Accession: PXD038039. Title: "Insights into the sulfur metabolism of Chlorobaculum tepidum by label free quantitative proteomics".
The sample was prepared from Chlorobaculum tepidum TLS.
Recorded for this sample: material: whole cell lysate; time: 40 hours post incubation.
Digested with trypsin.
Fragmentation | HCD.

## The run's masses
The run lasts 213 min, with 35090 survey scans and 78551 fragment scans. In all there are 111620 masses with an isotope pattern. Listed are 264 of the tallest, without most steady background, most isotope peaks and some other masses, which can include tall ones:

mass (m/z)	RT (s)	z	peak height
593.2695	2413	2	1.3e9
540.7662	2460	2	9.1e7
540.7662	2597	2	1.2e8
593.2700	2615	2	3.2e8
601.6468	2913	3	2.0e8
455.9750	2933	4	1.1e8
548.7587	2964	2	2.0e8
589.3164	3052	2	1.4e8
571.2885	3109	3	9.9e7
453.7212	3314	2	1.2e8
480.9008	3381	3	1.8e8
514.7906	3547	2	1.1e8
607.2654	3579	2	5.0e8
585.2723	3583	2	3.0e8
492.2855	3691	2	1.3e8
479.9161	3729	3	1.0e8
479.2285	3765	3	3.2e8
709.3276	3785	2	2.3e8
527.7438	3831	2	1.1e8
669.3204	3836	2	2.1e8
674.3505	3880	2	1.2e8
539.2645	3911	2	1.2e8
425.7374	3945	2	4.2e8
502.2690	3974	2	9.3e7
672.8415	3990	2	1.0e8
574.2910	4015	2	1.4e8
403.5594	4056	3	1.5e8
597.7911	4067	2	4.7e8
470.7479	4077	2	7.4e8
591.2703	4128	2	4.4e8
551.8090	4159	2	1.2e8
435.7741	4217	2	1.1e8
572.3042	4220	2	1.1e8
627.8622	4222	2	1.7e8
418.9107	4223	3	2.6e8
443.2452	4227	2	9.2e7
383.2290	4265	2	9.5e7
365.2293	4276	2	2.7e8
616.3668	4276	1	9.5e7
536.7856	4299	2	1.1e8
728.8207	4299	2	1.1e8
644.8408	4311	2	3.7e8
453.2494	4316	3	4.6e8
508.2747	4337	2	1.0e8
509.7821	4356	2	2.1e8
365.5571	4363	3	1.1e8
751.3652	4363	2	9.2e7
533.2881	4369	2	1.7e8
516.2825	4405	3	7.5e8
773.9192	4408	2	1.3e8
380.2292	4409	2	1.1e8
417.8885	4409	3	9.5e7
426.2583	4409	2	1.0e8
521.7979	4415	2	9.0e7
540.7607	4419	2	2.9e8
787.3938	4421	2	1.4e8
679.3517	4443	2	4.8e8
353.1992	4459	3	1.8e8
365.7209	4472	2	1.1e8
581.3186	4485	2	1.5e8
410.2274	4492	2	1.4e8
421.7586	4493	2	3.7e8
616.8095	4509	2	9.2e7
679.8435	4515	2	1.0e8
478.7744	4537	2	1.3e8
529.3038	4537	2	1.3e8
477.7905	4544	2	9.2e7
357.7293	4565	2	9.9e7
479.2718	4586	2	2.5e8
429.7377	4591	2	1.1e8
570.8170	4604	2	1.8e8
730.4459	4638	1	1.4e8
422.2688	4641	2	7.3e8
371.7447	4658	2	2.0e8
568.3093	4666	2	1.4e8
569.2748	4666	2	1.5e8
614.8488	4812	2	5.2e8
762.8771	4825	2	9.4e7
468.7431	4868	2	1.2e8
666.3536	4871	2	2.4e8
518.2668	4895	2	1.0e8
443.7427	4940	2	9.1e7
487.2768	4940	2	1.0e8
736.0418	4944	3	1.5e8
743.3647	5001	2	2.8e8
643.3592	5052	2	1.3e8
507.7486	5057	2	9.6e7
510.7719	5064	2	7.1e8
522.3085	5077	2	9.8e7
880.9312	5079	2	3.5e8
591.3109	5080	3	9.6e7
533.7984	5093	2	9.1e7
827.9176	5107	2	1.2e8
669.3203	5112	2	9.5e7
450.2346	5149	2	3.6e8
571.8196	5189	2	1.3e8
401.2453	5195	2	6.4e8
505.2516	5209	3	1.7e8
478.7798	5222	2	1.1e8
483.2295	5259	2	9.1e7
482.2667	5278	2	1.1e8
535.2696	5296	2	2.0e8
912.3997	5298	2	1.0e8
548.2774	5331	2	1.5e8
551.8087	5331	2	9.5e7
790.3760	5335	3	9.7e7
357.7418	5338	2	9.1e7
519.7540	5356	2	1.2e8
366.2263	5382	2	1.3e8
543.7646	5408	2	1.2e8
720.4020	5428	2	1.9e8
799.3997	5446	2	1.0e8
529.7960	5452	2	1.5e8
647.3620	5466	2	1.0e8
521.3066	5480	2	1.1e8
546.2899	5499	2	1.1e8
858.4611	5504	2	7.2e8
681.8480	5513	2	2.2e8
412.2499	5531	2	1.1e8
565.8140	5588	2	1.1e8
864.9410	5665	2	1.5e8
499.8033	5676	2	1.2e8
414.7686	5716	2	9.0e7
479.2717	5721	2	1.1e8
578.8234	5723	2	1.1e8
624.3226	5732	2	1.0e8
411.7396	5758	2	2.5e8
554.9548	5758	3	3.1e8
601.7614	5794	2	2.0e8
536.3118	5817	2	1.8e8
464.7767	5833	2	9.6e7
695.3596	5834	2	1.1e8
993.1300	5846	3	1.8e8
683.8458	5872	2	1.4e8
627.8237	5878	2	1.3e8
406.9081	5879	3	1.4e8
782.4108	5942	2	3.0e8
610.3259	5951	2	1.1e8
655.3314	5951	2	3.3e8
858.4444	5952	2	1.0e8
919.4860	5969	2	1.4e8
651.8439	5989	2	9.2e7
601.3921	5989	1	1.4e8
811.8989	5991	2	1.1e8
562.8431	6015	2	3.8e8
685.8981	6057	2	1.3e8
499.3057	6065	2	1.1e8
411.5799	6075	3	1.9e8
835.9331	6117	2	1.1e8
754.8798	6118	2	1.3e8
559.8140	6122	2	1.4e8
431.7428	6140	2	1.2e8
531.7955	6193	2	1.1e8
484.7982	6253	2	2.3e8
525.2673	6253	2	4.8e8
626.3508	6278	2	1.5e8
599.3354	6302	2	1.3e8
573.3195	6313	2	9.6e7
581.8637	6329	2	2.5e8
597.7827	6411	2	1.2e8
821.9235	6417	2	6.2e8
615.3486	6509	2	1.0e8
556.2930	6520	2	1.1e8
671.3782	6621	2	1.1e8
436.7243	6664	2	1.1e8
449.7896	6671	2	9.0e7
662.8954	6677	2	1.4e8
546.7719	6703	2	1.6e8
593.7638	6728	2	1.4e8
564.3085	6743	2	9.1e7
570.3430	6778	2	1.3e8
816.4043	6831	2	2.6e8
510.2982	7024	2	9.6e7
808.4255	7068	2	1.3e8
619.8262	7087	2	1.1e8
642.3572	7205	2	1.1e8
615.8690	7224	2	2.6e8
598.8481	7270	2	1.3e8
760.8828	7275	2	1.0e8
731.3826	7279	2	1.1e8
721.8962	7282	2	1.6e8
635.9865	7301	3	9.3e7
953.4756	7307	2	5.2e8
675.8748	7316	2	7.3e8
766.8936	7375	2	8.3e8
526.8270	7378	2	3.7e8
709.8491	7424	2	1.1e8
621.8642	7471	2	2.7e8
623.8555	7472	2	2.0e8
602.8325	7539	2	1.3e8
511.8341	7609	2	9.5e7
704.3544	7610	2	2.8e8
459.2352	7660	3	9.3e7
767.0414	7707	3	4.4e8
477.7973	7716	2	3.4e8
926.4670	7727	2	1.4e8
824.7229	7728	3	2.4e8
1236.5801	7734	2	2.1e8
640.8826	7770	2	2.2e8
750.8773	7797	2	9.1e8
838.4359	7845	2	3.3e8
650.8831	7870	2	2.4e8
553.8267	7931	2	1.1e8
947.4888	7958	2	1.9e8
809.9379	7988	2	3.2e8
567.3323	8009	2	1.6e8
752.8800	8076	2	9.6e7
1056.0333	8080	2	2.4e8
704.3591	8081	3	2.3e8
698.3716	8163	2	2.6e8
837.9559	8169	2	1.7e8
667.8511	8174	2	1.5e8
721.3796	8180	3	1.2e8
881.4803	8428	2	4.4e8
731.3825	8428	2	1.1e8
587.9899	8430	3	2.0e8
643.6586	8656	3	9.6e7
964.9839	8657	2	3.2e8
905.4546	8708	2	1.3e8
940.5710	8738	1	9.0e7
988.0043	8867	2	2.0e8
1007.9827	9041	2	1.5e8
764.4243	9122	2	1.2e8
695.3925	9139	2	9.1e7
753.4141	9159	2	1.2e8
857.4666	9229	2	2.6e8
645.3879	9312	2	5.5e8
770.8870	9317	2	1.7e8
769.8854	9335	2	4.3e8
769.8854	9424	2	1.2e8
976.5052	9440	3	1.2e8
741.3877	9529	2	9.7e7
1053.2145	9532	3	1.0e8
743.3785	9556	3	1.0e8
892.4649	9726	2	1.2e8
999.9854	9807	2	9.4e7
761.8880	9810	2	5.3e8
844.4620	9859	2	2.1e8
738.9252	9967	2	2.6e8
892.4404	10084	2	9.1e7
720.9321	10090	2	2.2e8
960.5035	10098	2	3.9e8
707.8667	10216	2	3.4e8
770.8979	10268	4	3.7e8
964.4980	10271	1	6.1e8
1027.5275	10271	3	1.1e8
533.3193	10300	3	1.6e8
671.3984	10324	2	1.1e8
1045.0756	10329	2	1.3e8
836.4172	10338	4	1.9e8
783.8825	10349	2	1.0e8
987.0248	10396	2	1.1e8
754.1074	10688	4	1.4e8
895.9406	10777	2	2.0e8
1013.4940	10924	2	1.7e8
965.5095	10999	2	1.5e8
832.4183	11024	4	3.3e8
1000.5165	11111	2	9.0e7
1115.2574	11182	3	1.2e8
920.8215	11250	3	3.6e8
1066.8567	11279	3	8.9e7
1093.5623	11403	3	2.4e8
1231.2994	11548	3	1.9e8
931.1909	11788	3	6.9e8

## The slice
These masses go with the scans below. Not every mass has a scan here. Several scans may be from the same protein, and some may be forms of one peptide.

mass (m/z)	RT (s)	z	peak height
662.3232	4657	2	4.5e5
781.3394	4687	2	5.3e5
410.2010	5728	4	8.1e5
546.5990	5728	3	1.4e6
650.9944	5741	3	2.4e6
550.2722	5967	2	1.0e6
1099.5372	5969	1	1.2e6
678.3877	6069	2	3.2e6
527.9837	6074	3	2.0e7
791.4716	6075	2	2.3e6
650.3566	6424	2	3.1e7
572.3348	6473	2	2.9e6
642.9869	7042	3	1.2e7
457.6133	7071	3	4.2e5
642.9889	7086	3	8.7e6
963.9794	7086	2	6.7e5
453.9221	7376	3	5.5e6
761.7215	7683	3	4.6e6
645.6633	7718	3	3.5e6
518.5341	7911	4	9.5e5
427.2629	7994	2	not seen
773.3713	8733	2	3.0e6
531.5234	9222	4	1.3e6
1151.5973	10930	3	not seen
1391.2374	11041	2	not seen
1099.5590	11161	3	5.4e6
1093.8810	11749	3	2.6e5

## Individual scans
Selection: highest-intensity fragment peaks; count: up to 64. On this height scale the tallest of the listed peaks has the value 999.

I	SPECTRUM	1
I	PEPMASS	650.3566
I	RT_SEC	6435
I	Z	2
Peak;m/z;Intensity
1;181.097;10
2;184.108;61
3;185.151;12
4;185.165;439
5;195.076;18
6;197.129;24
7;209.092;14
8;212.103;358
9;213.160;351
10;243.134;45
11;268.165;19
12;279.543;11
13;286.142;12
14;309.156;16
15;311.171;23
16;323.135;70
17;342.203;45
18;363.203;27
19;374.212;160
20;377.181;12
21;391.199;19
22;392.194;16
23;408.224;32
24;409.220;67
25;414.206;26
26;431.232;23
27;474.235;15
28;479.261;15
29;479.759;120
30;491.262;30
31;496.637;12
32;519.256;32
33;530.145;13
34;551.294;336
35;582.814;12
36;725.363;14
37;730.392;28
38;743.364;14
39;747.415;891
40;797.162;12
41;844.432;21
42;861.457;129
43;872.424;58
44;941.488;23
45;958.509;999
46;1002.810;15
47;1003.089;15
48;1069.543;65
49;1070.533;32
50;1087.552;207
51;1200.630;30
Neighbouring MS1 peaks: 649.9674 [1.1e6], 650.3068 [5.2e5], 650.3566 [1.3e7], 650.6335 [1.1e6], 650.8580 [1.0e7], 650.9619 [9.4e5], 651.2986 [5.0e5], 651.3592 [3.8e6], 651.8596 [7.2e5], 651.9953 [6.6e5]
Suggested sequence: VLEPNPVAASFR, near certain
Protein: Methylenetetrahydrofolate dehydrogenase (mtd, Q8KEH0)
Fragment assignments:
184.108: internal PN-CO
185.165: a2
197.129: internal PV
212.103: internal PN
213.160: b2
243.134: internal LE
268.165: internal PVA
309.156: internal PNP
311.171: internal NPV
342.203: b3
374.212: y7²⁺
377.181: internal AASF
392.194: y3-NH3
408.224: internal PNPV
409.220: y3
431.232: y8²⁺
479.261: internal PNPVA
479.759: y9²⁺
551.294: y5
730.392: y7-NH3
747.415: y7
844.432: y8-NH3
861.457: y8
941.488: y9-NH3
958.509: y9
1069.543: y10-H2O
1070.533: y10-NH3
1087.552: y10
1200.630: y11

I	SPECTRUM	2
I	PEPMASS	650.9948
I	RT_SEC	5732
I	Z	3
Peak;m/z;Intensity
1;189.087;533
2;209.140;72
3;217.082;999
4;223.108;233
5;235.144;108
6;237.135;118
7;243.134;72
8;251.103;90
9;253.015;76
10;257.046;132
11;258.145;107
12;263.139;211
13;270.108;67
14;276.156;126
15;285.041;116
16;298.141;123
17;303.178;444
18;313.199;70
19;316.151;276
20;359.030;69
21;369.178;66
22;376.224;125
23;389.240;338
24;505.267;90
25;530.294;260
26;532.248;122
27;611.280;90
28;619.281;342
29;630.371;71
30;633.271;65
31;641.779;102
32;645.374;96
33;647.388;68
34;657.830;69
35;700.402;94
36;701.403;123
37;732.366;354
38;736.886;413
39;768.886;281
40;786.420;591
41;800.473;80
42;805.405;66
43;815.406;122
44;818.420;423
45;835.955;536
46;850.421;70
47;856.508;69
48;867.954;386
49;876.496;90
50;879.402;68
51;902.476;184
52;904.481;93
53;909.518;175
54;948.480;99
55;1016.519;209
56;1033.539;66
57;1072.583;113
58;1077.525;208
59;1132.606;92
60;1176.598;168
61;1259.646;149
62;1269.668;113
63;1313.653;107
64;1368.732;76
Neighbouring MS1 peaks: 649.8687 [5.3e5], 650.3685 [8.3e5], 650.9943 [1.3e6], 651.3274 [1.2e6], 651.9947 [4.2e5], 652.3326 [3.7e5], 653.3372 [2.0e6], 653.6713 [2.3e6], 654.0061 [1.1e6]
Suggested sequence: SEVVGRPLAYM(+15.99)LSNDGAR, near certain
Protein: Methylenetetrahydrofolate dehydrogenase (mtd, Q8KEH0)
Fragment assignments:
189.087: a2
217.082: b2
298.141: b3-H2O
303.178: y3
313.199: internal VGR
316.151: b3
532.248: y5
619.281: y6
732.366: y7
736.886: y14-CH4SO²⁺
768.886: y14²⁺
786.420: y15-CH4SO²⁺
815.406: y8-CH4SO
818.420: y15²⁺
835.955: y16-CH4SO²⁺
867.954: y16²⁺
879.402: y8
909.518: b9
1072.583: b10
1259.646: y12-CH4SO

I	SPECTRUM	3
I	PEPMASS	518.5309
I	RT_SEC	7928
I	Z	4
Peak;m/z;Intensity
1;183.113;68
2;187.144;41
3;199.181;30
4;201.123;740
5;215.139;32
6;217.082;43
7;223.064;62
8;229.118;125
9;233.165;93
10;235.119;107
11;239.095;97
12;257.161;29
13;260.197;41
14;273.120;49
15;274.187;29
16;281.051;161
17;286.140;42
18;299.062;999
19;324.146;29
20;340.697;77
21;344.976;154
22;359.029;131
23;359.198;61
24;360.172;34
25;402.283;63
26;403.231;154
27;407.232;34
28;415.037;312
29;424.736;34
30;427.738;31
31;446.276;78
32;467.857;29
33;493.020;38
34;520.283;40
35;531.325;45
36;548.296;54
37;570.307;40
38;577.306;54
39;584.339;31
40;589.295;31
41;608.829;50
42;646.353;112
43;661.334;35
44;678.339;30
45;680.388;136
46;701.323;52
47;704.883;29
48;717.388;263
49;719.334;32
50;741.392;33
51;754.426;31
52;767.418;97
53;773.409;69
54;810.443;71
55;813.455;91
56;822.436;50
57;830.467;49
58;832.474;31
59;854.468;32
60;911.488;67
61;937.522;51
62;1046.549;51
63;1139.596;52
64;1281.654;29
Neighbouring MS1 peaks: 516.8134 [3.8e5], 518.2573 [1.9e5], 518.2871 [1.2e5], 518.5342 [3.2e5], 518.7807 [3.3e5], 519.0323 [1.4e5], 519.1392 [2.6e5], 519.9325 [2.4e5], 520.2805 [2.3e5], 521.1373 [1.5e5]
Suggested sequence: DLISPHKDVEGLSPHWIK, near certain
Protein: Methylenetetrahydrofolate dehydrogenase (mtd, Q8KEH0)
Fragment assignments:
201.123: a2
229.118: b2
260.197: y2
286.140: internal VEG
340.697: y5²⁺
446.276: y3
548.296: y14³⁺
577.306: y15³⁺
680.388: y5
704.883: y12²⁺
767.418: y6
773.409: y13²⁺
937.522: y8

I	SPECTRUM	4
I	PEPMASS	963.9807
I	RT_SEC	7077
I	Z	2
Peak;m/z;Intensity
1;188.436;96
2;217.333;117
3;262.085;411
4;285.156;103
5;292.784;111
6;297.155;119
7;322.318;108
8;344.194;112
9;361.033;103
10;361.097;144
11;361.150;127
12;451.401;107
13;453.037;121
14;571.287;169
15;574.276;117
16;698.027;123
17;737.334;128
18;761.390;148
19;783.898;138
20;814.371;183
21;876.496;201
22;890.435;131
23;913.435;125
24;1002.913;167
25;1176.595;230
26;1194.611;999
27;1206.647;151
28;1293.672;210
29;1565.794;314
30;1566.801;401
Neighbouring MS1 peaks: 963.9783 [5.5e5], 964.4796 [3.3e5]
Suggested sequence: FDSNGLVPAIVQDHETGK, very likely
Protein: Phosphoribosyl-AMP cyclohydrolase (hisI, Q8KF68)
Fragment assignments:
285.156: internal NGL
571.287: y5
814.371: y7
890.435: y17²⁺
913.435: y8
1176.595: y11-H2O
1194.611: y11
1293.672: y12

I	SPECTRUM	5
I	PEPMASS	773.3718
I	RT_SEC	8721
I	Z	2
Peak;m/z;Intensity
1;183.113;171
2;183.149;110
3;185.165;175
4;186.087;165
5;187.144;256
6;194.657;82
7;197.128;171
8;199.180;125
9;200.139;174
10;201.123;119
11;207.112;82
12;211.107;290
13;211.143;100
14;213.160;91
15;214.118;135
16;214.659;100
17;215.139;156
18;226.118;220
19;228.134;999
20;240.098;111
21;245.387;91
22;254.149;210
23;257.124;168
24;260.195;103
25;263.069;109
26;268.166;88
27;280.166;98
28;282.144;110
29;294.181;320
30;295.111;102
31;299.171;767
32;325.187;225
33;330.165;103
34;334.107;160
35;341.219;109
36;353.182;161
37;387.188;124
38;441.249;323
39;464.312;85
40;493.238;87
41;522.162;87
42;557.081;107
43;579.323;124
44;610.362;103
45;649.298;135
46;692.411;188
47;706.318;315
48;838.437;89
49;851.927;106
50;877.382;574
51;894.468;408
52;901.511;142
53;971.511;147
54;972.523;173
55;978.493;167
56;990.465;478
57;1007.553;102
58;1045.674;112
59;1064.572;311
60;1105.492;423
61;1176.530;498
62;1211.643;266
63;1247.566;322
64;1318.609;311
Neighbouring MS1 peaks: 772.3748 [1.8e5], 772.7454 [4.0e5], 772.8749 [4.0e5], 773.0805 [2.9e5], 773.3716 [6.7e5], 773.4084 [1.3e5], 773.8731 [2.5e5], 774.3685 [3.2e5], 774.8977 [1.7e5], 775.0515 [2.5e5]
Suggested sequence: unknown
Some peaks fit a peptide that may have been co-isolated: ADM(+15.99)FGLSDLYQLR [z=2] - b3 334.107, y4 579.323, y5 692.411, y7 894.468, y8 1007.553, y9 1064.572, y10 1211.643

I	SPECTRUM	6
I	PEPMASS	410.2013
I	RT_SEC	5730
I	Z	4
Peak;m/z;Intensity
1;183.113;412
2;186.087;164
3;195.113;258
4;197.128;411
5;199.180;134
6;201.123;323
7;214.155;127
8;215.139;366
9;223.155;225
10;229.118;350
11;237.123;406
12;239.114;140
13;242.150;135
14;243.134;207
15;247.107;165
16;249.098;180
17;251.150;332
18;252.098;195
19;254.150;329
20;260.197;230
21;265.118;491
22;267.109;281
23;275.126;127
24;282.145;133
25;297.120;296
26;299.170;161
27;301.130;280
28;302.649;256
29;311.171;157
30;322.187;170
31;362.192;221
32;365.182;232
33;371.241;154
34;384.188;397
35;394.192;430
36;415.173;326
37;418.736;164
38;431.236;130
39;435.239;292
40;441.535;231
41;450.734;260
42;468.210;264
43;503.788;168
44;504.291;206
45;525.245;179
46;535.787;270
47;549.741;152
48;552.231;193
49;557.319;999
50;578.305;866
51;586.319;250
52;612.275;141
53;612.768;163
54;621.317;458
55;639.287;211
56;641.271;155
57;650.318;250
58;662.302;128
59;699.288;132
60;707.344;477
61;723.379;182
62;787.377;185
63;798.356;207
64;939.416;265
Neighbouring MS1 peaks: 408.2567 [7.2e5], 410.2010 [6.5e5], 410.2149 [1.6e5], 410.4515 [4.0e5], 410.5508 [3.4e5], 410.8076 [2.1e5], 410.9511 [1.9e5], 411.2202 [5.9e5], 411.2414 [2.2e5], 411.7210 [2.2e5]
Suggested sequence: NALQLYHNYHHEV, very likely
Protein: Methylenetetrahydrofolate dehydrogenase (mtd, Q8KEH0)
Fragment assignments:
186.087: b2
229.118: y2-H2O
282.145: b3-NH3
299.170: b3
384.188: y3
468.210: y7²⁺
549.741: y8²⁺
798.356: y6

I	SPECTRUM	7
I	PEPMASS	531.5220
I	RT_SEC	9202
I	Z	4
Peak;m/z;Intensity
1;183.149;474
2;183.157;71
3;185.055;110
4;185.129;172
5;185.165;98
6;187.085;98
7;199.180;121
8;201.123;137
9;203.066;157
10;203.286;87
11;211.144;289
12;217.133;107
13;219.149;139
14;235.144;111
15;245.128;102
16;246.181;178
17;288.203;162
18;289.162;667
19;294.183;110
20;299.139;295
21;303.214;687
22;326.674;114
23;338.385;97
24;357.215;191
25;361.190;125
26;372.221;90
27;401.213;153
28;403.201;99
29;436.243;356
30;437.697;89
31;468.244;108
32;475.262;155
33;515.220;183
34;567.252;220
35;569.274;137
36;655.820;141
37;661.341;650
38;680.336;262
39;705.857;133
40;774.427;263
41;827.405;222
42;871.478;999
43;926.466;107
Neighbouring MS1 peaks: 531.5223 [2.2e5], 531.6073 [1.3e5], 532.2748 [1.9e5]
Suggested sequence: DSAVHGIFVYYPIWGDKR, near certain
Protein: Methylenetetrahydrofolate dehydrogenase (mtd, Q8KEH0)
Fragment assignments:
183.149: internal PI-CO
185.055: b2-H2O
203.066: b2
211.144: internal PI
303.214: y2
401.213: y3-NH3
436.243: y7²⁺
475.262: y4
567.252: b6
569.274: internal PIWGD
661.341: y5
680.336: b7
774.427: y6
827.405: b8
871.478: y7
926.466: b9

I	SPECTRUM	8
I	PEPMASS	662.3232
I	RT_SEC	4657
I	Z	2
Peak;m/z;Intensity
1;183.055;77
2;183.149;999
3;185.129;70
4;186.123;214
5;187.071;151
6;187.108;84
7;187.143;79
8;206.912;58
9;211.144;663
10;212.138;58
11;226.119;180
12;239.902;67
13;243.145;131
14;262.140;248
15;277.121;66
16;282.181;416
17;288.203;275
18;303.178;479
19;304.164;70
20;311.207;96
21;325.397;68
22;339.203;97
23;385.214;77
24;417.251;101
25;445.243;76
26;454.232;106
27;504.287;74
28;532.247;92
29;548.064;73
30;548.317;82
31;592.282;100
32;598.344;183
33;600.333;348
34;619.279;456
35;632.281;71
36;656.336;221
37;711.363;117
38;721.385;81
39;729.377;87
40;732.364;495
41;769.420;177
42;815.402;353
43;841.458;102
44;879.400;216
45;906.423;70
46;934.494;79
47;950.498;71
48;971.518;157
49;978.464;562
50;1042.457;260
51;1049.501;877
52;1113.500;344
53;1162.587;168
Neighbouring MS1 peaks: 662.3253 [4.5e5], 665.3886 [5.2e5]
Relative to scan 2, this peptide measures about 627.33 Da lighter. The peaks in common include scan 2's y3, y5, y6, y7 and y8. Moved by the same mass: that scan's b9 to 282.181 (b3 here), b10 to 445.243 (b4 here).
Suggested sequence: PLAYM(+15.99)LSNDGAR, near certain
Protein: Methylenetetrahydrofolate dehydrogenase (mtd, Q8KEH0)
Fragment assignments:
183.149: a2
185.129: internal LA
211.144: b2
282.181: b3
303.178: y3
417.251: a4
445.243: b4
532.247: y5
592.282: b5
619.279: y6
732.364: y7
815.402: y8-CH4SO
879.400: y8
978.464: y9-CH4SO
1042.457: y9
1049.501: y10-CH4SO
1113.500: y10
1162.587: y11-CH4SO

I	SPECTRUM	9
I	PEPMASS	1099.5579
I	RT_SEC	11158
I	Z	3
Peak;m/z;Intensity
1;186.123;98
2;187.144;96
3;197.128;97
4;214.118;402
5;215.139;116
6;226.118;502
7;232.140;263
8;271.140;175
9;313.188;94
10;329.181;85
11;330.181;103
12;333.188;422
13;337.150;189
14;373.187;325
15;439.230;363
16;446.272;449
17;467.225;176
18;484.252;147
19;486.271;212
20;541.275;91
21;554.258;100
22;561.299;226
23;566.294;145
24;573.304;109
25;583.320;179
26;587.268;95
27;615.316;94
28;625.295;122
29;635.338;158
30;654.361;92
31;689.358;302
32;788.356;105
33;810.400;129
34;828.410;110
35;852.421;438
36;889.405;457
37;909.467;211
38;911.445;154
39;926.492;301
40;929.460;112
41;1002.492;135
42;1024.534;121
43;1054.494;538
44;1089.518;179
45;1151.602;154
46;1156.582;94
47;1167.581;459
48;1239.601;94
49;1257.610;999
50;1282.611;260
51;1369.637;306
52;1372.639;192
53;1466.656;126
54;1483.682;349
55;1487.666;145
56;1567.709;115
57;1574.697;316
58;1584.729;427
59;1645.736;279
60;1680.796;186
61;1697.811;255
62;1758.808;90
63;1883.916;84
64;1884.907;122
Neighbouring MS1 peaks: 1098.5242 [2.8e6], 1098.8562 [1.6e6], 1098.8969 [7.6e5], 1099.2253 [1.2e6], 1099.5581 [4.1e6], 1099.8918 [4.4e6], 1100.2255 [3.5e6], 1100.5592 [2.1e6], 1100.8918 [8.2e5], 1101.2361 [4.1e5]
Suggested sequence: QISEEQLTINIVGILASDDPASITYADYTR, near certain
Protein: Methylenetetrahydrofolate dehydrogenase (mtd, Q8KEH0)
Fragment assignments:
329.181: b3
439.230: y3
554.258: y4
587.268: b5
625.295: y5
788.356: y6
810.400: b7-H2O
828.410: b7
889.405: y7
911.445: b8-H2O
929.460: b8
1002.492: y8
1024.534: b9-H2O
1089.518: y9
1156.582: b10
1239.601: y11-H2O
1257.610: y11
1372.639: y12
1487.666: y13
1574.697: y14
1645.736: y15
1758.808: y16

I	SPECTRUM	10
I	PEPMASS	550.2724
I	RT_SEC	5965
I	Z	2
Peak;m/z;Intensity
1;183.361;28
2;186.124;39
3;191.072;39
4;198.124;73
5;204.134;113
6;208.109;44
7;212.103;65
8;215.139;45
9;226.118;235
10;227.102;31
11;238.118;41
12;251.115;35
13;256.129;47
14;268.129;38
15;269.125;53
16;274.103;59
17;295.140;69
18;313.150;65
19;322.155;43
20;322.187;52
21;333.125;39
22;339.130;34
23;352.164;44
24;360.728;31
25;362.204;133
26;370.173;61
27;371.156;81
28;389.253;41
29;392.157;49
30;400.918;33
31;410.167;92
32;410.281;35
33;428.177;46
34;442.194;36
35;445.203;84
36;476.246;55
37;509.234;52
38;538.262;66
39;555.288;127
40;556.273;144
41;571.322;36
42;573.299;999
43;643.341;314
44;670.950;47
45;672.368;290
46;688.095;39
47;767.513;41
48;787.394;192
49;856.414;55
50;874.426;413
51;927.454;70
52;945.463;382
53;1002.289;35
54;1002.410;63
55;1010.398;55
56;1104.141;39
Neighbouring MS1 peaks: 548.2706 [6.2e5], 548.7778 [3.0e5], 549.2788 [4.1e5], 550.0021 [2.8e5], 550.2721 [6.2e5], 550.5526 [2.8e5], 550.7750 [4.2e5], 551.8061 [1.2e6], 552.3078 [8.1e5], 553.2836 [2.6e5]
Suggested sequence: GPASDVPNGTGK, near certain
Protein: Cytochrome b6-f complex iron-sulfur subunit (petC, Q9F722)
Fragment assignments:
186.124: y2-H2O
198.124: a3
204.134: y2
208.109: b3-H2O
212.103: internal PN
226.118: b3
238.118: internal PAS-H2O
256.129: internal PAS
269.125: internal PNG
274.103: internal ASD
295.140: b4-H2O
313.150: b4
362.204: y4
370.173: internal PNGT
371.156: internal PASD
410.167: b5-H2O
428.177: b5
476.246: y5
509.234: b6-H2O
555.288: y6-H2O
556.273: y6-NH3
573.299: y6
672.368: y7
787.394: y8
856.414: y9-H2O
874.426: y9
927.454: y10-H2O
945.463: y10

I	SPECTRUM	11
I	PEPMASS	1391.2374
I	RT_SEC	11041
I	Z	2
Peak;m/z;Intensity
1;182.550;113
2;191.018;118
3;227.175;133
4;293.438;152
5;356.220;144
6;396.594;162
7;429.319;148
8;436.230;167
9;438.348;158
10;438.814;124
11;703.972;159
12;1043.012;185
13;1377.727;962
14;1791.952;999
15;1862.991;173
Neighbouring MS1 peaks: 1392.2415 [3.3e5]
Suggested sequence: LLEVTEAYAPFGLPFGGQQITIFNR, very likely
Protein: Methylenetetrahydrofolate dehydrogenase (mtd, Q8KEH0)
Fragment assignments:
227.175: b2
356.220: b3
436.230: y3
1377.727: y12
1791.952: y16
1862.991: y17

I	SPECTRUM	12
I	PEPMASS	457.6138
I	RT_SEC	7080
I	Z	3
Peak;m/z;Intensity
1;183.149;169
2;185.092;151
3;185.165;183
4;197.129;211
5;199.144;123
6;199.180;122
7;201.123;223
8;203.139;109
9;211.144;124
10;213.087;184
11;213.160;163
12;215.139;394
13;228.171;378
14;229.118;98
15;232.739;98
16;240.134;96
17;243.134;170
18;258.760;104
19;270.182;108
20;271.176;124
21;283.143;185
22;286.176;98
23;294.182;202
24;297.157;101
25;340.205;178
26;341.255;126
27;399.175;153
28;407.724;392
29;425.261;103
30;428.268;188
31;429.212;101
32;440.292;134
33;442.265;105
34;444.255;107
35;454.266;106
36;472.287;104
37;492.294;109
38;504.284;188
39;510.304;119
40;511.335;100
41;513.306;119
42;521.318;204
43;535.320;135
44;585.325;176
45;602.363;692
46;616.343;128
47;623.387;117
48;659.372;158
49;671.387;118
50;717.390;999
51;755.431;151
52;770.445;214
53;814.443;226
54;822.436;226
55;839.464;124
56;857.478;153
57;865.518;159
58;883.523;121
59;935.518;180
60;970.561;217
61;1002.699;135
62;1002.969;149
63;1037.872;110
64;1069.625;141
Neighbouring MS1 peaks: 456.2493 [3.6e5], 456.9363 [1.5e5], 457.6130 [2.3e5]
Suggested sequence: VKIEDGKIVVSIA, very likely
Protein: Cytochrome b6-f complex iron-sulfur subunit (petC, Q9F722)
Fragment assignments:
203.139: y2
211.144: b2-NH3
228.171: b2
341.255: b3
442.265: b8²⁺
585.325: b5
770.445: b7
865.518: b8-H2O
883.523: b8

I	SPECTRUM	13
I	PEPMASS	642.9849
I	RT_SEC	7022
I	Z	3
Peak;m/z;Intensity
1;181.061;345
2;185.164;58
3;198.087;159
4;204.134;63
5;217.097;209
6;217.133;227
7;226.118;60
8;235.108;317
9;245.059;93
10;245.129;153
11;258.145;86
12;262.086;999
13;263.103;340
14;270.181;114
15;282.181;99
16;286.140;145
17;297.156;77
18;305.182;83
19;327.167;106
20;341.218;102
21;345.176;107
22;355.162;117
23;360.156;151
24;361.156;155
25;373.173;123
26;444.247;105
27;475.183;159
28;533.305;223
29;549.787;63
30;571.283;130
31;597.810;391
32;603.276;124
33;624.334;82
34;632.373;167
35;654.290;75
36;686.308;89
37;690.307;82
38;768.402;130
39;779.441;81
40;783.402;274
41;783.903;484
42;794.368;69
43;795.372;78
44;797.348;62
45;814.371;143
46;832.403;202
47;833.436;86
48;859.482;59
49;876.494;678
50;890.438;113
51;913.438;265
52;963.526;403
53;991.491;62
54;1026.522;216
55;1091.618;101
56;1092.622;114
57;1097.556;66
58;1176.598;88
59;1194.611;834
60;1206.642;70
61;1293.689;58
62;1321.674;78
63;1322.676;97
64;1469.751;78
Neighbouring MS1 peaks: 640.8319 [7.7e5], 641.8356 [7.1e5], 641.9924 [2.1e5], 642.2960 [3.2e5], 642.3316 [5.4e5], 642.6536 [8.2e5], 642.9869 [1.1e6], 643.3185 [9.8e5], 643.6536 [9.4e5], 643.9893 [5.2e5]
The same neutral mass as scan 4, in a different charge state. Recurring here: scan 4's y5, y7, y8, y11 and y12.
Suggested sequence: FDSNGLVPAIVQDHETGK, very likely
Protein: Phosphoribosyl-AMP cyclohydrolase (hisI, Q8KF68)
Fragment assignments:
204.134: y2
235.108: a2
263.103: b2
270.181: internal GLV
282.181: internal PAI
305.182: y3
341.218: internal IVQ
571.283: y5
597.810: y11²⁺
624.334: internal PAIVQD
686.308: y6
797.348: y7-NH3
814.371: y7
913.438: y8
1026.522: y9
1097.556: y10
1176.598: y11-H2O
1194.611: y11
1293.689: y12

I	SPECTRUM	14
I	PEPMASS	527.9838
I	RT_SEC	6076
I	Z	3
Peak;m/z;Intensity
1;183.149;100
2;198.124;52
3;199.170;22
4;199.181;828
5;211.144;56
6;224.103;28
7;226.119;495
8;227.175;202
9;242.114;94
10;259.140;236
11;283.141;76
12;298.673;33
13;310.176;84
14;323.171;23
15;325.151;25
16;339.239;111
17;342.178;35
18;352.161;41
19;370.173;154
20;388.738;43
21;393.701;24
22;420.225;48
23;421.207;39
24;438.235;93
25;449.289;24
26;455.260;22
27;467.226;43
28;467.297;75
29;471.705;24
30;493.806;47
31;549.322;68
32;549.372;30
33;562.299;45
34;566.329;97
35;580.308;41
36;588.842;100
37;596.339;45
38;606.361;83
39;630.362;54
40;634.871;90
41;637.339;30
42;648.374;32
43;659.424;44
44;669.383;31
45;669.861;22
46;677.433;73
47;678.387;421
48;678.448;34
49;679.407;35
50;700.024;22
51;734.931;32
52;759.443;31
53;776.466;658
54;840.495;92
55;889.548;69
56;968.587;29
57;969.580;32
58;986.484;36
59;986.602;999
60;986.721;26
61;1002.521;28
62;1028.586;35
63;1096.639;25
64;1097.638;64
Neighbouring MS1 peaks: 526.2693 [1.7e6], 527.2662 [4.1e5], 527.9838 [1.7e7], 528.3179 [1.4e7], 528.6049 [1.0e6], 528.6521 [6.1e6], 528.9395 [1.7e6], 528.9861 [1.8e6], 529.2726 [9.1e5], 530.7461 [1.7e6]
Suggested sequence: IISGPQPLPLKQYK, near certain
Protein: Cytochrome b6-f complex iron-sulfur subunit (petC, Q9F722)
Fragment assignments:
183.149: internal PL-CO
198.124: internal PQ-CO
199.181: a2
211.144: internal PL
224.103: internal SGP-H2O
226.119: internal PQ
227.175: b2
242.114: internal SGP
283.141: internal GPQ
310.176: y2
323.171: internal PQP
339.239: internal PLK
370.173: internal SGPQ
388.738: y6²⁺
420.225: y3-H2O
421.207: y3-NH3
438.235: y3
467.297: internal PLKQ
493.806: y8²⁺
549.322: y9-NH3²⁺
549.372: internal PLPLK
566.329: y4
596.339: b6
606.361: y10²⁺
630.362: internal PLKQY
634.871: y11²⁺
669.383: y12-H2O²⁺
677.433: internal PLPLKQ
678.387: y12²⁺
679.407: y5
734.931: y13²⁺
759.443: y6-NH3
776.466: y6
889.548: y7
969.580: y8-NH3
986.602: y8
1097.638: y9-NH3

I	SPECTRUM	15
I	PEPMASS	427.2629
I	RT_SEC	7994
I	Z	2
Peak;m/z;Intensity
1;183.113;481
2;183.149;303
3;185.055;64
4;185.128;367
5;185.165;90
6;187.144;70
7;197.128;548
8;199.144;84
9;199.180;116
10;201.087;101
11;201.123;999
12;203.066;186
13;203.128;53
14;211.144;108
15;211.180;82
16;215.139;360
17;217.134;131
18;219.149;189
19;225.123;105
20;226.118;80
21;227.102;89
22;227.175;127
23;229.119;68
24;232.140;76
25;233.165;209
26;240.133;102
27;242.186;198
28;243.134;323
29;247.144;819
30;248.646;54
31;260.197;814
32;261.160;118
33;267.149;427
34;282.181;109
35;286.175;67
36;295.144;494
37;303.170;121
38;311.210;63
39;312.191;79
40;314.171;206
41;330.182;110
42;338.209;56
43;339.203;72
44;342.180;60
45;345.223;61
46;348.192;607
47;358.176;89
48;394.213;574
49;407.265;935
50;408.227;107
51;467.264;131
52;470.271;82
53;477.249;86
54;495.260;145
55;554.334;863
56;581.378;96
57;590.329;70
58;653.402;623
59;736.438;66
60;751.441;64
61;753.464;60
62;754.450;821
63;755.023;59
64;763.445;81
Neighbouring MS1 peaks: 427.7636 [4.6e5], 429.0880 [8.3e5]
Suggested sequence: VTVFFLK, near certain
Protein: DUF4199 domain-containing protein (CT1849, Q8KBD9)
Fragment assignments:
183.113: b2-H2O
201.123: b2
242.186: y2-H2O
260.197: y2
282.181: b3-H2O
330.182: internal TVF-H2O
348.192: internal TVF
394.213: internal VFF
407.265: y3
408.227: internal FFL
495.260: internal TVFF
554.334: y4
653.402: y5
736.438: y6-H2O
754.450: y6

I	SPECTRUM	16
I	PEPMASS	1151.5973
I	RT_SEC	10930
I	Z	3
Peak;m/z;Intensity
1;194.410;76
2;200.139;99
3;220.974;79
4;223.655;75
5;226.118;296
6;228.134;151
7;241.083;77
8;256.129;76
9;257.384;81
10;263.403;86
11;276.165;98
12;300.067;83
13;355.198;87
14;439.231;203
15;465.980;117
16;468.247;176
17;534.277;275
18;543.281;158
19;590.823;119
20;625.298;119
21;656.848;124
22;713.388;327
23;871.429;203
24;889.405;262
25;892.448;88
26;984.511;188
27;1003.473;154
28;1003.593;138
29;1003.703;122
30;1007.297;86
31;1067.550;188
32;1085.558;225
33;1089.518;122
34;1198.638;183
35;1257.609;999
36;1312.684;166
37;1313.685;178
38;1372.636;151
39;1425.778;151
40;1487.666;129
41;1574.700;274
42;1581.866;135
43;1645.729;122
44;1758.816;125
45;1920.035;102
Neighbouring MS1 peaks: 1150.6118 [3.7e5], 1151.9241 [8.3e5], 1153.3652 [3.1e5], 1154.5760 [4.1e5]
Compared with scan 9, this peptide measures about 156.12 Da heavier. Shared peaks include that scan's y7, y9, y11, y12, y13, y14, y15 and y16. Shifted by that mass: that scan's b7 to 984.511 (b8 here), b8 to 1085.558 (b9 here), b10 to 1312.684 (b11 here).
Suggested sequence: RQISEEQLTINIVGILASDDPASITYADYTR, very likely
Protein: Methylenetetrahydrofolate dehydrogenase (mtd, Q8KEH0)
Fragment assignments:
200.139: internal IN-CO
228.134: internal IN
256.129: internal PAS
276.165: y2
439.231: y3
534.277: b9-H2O²⁺
543.281: b9²⁺
590.823: b10-H2O²⁺
625.298: y5
656.848: b11²⁺
713.388: b12²⁺
871.429: b7
889.405: y7
984.511: b8
1067.550: b9-H2O
1085.558: b9
1089.518: y9
1198.638: b10
1257.609: y11
1312.684: b11
1313.685: b11 iso1
1372.636: y12
1425.778: b12
1487.666: y13
1574.700: y14
1581.866: b14
1645.729: y15
1758.816: y16

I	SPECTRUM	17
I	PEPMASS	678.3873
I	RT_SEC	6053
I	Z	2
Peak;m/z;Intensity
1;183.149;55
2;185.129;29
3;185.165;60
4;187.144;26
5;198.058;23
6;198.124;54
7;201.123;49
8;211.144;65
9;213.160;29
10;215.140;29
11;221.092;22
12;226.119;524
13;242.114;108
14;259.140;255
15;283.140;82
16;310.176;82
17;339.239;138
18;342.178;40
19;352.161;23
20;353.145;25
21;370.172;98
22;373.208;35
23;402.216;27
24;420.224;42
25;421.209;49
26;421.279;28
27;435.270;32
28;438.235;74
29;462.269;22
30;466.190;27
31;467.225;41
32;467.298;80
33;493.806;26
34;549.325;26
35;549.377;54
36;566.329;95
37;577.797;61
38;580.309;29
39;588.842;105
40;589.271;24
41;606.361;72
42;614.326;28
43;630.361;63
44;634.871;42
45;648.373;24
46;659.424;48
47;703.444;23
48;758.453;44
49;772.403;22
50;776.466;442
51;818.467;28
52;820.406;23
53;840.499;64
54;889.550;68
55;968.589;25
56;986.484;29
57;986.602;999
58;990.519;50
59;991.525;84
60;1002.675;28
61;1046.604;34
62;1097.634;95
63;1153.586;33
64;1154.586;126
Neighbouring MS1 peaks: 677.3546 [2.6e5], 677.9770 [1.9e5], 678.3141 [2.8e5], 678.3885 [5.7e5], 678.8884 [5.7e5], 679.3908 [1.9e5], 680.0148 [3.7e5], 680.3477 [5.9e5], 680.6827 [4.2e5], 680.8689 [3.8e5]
Relative to scan 14, this peptide measures about 226.17 Da lighter. Shared peaks include that scan's y3, y4, y6, y7, y8, y8²⁺, y10²⁺ and y11²⁺. Moved by the same mass: that scan's b6 to 370.172 (b4 here).
Suggested sequence: SGPQPLPLKQYK, near certain
Protein: Cytochrome b6-f complex iron-sulfur subunit (petC, Q9F722)
Fragment assignments:
183.149: internal PL-CO
198.124: internal PQ-CO
211.144: internal PL
226.119: internal PQ
242.114: b3
283.140: internal GPQ
310.176: y2
339.239: internal PLK
342.178: a4
352.161: b4-H2O
353.145: b4-NH3
370.172: b4
420.224: y3-H2O
421.209: y3-NH3
421.279: internal PLPL
438.235: y3
467.225: b5
467.298: internal PLKQ
493.806: y8²⁺
549.325: y9-NH3²⁺
549.377: internal PLPLK
566.329: y4
580.309: b6
606.361: y10²⁺
630.361: internal PLKQY
634.871: y11²⁺
776.466: y6
889.550: y7
986.602: y8
1046.604: b10
1097.634: y9-NH3

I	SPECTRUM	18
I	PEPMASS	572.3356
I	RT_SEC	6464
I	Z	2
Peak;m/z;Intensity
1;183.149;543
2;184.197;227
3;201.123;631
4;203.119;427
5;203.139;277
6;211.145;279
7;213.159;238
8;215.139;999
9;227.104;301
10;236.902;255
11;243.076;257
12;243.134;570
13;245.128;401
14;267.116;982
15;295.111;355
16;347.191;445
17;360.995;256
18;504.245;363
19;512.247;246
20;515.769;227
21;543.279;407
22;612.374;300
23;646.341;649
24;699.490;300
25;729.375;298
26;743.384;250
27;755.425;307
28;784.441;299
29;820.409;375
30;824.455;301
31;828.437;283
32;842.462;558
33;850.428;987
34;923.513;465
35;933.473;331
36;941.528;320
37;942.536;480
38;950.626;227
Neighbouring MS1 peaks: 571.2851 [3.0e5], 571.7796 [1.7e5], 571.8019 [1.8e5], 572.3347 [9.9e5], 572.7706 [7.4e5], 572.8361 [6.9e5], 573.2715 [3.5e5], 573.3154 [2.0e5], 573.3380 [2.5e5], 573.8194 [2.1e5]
Suggested sequence: IEDGKIVVSIA, very likely / IEDGKIVSVIA, long shot
The order of two neighbouring residues is in doubt.
Protein: Cytochrome b6-f complex iron-sulfur subunit (petC, Q9F722)
Fragment assignments (top candidate):
203.139: y2
215.139: a2
243.134: b2
543.279: b5
755.425: b7
923.513: b9-H2O
941.528: b9

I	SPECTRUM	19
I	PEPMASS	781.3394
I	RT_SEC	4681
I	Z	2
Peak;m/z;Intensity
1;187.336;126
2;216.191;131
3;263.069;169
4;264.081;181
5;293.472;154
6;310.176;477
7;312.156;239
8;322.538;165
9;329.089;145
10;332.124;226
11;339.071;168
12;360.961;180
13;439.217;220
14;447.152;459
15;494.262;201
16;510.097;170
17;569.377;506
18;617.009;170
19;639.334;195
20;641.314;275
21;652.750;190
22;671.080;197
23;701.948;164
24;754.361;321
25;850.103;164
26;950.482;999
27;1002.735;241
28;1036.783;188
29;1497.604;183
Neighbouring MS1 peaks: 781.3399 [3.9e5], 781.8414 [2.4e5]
Suggested sequence: no peptide assigned

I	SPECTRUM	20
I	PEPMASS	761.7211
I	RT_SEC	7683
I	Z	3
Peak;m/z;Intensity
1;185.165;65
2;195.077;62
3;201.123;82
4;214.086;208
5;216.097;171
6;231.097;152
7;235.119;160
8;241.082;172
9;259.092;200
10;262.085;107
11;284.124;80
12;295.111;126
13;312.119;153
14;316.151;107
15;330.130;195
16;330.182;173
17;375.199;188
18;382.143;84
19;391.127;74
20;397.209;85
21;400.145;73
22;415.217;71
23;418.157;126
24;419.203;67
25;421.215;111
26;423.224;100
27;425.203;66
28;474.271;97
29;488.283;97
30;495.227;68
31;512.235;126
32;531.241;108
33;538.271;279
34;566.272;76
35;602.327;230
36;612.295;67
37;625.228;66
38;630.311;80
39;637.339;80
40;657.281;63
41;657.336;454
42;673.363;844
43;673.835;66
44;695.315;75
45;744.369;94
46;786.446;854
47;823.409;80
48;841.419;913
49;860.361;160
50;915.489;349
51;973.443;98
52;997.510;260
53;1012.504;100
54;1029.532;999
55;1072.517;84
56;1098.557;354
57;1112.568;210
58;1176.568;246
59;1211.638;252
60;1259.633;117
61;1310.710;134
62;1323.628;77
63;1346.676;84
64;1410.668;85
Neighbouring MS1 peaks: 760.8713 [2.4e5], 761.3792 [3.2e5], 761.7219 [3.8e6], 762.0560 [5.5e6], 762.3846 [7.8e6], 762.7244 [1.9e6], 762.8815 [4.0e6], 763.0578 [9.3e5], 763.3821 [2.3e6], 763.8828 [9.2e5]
Suggested sequence: EEALSQSDIVITGVPSPHFEK, near certain
Protein: Methylenetetrahydrofolate dehydrogenase (mtd, Q8KEH0)
Fragment assignments:
231.097: a2
241.082: b2-H2O
259.092: b2
312.119: b3-H2O
316.151: internal SDI
330.130: b3
415.217: internal SDIV
418.157: internal SQSD
419.203: internal PSPH
421.215: y7²⁺
423.224: y3
425.203: b4-H2O
512.235: b5-H2O
566.272: internal PSPHF
657.336: y5
695.315: internal PSPHFE
744.369: y6
823.409: y7-H2O
841.419: y7
860.361: b8
973.443: b9
997.510: y9
1072.517: b10
1098.557: y10
1211.638: y11
1310.710: y12
Probable co-eluting peptide: ISFM(+15.99)NEIANIAER [z=2] - b2 201.123, y3 375.199, y4 488.283, b4 495.227, y5 602.327, y6 673.363, y7 786.446, y8 915.489, y9 1029.532, y10 1176.568, y11 1323.628, y12 1410.668

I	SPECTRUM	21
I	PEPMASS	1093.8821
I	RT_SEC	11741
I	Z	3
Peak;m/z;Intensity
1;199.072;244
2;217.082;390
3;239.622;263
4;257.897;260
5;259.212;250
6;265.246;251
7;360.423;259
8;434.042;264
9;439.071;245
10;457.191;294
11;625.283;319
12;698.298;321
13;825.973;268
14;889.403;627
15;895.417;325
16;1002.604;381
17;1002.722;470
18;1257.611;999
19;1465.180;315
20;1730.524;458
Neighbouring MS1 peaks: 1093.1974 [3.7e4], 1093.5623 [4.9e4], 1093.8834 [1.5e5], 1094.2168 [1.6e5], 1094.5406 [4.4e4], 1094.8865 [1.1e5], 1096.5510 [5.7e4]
Compared with scan 9, this peptide measures about 17.03 Da lighter. Recurring here: that scan's y5, y7 and y11.
Suggested sequence: (-17.03)-QISEEQLTINIVGILASDDPASITYADYTR, toss-up
Protein: Methylenetetrahydrofolate dehydrogenase (mtd, Q8KEH0), if the peptide is right
Fragment assignments:
625.283: y5
698.298: b6
889.403: y7
895.417: b8-NH3
1257.611: y11

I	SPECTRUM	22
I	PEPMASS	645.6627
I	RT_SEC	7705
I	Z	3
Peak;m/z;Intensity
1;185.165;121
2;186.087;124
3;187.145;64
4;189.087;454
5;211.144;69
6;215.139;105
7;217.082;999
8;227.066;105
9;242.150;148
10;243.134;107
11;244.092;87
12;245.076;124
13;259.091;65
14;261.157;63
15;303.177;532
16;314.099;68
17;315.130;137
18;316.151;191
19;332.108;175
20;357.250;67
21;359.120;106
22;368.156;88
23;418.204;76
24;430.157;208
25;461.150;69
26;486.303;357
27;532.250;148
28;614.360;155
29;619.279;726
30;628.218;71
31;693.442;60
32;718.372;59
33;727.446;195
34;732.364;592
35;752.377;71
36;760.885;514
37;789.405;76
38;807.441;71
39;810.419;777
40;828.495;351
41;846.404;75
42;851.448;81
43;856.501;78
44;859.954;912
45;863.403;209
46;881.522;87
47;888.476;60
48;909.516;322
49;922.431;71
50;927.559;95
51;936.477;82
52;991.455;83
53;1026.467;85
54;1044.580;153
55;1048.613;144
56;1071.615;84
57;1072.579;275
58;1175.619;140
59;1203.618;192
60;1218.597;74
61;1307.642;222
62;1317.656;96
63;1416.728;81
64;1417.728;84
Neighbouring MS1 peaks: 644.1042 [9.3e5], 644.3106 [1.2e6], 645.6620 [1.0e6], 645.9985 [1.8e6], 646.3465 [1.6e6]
Against scan 2, this peptide measures about 16.00 Da lighter. Recurring here: that scan's b2, b3, b9, b10, y3, y5, y6 and y7. Shifted by that mass, divided by the ion's charge: that scan's y8 to 863.403, y14²⁺ to 760.885, y15²⁺ to 810.419, y16²⁺ to 859.954.
Suggested sequence: SEVVGRPLAYMLSNDGAR, near certain
Protein: Methylenetetrahydrofolate dehydrogenase (mtd, Q8KEH0)
Fragment assignments:
189.087: a2
211.144: internal PL
217.082: b2
244.092: internal DGA
303.177: y3
316.151: b3
418.204: y4
532.250: y5
619.279: y6
732.364: y7
752.377: y14-NH3²⁺
760.885: y14²⁺
810.419: y15²⁺
851.448: y16-NH3²⁺
859.954: y16²⁺
863.403: y8
881.522: a9
909.516: b9
1026.467: y9
1044.580: a10
1072.579: b10
1175.619: a11
1203.618: b11
1307.642: y12

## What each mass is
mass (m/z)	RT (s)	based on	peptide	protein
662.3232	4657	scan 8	PLAYM(+15.99)LSNDGAR	mtd
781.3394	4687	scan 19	unlabelled	-
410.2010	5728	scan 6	NALQLYHNYHHEV	mtd
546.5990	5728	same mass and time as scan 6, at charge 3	NALQLYHNYHHEV	mtd
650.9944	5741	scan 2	SEVVGRPLAYM(+15.99)LSNDGAR	mtd
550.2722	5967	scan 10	GPASDVPNGTGK	petC
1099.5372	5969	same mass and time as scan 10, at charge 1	GPASDVPNGTGK	petC
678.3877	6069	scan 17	SGPQPLPLKQYK	petC
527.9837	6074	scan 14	IISGPQPLPLKQYK	petC
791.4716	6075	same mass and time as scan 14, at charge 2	IISGPQPLPLKQYK	petC
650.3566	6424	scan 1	VLEPNPVAASFR	mtd
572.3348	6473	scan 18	IEDGKIVVSIA	petC
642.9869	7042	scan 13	FDSNGLVPAIVQDHETGK	hisI
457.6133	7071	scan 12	VKIEDGKIVVSIA	petC
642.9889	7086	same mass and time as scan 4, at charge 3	FDSNGLVPAIVQDHETGK	hisI
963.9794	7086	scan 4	FDSNGLVPAIVQDHETGK	hisI
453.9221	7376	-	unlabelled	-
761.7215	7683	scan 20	EEALSQSDIVITGVPSPHFEK	mtd
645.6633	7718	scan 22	SEVVGRPLAYMLSNDGAR	mtd
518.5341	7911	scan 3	DLISPHKDVEGLSPHWIK	mtd
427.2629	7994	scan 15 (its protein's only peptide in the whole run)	VTVFFLK	DUF4199 domain-containing protein (Q8KBD9) (rests on one peptide)
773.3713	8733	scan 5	unlabelled	-
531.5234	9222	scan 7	DSAVHGIFVYYPIWGDKR	mtd
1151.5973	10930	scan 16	RQISEEQLTINIVGILASDDPASITYADYTR	mtd
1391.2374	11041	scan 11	LLEVTEAYAPFGLPFGGQQITIFNR	mtd
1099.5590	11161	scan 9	QISEEQLTINIVGILASDDPASITYADYTR	mtd
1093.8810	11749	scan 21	(-17.03)-QISEEQLTINIVGILASDDPASITYADYTR (uncertain)	mtd, if the peptide is right

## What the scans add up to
- Scans 1, 2, 3, 6, 7, 8, 9, 11, 16, 20 and 22: 10 peptides of Methylenetetrahydrofolate dehydrogenase (mtd, Q8KEH0). These scans cover residues 3-14, 19-49, 79-96, 102-119, 148-190, 217-237 and 284-296 of its 296 residues. Scan 21 may belong here too.
- Scans 10, 12, 14, 17 and 18: 5 peptides of Cytochrome b6-f complex iron-sulfur subunit (petC, Q9F722). These scans cover residues 88-99 and 155-181 of its 181 residues.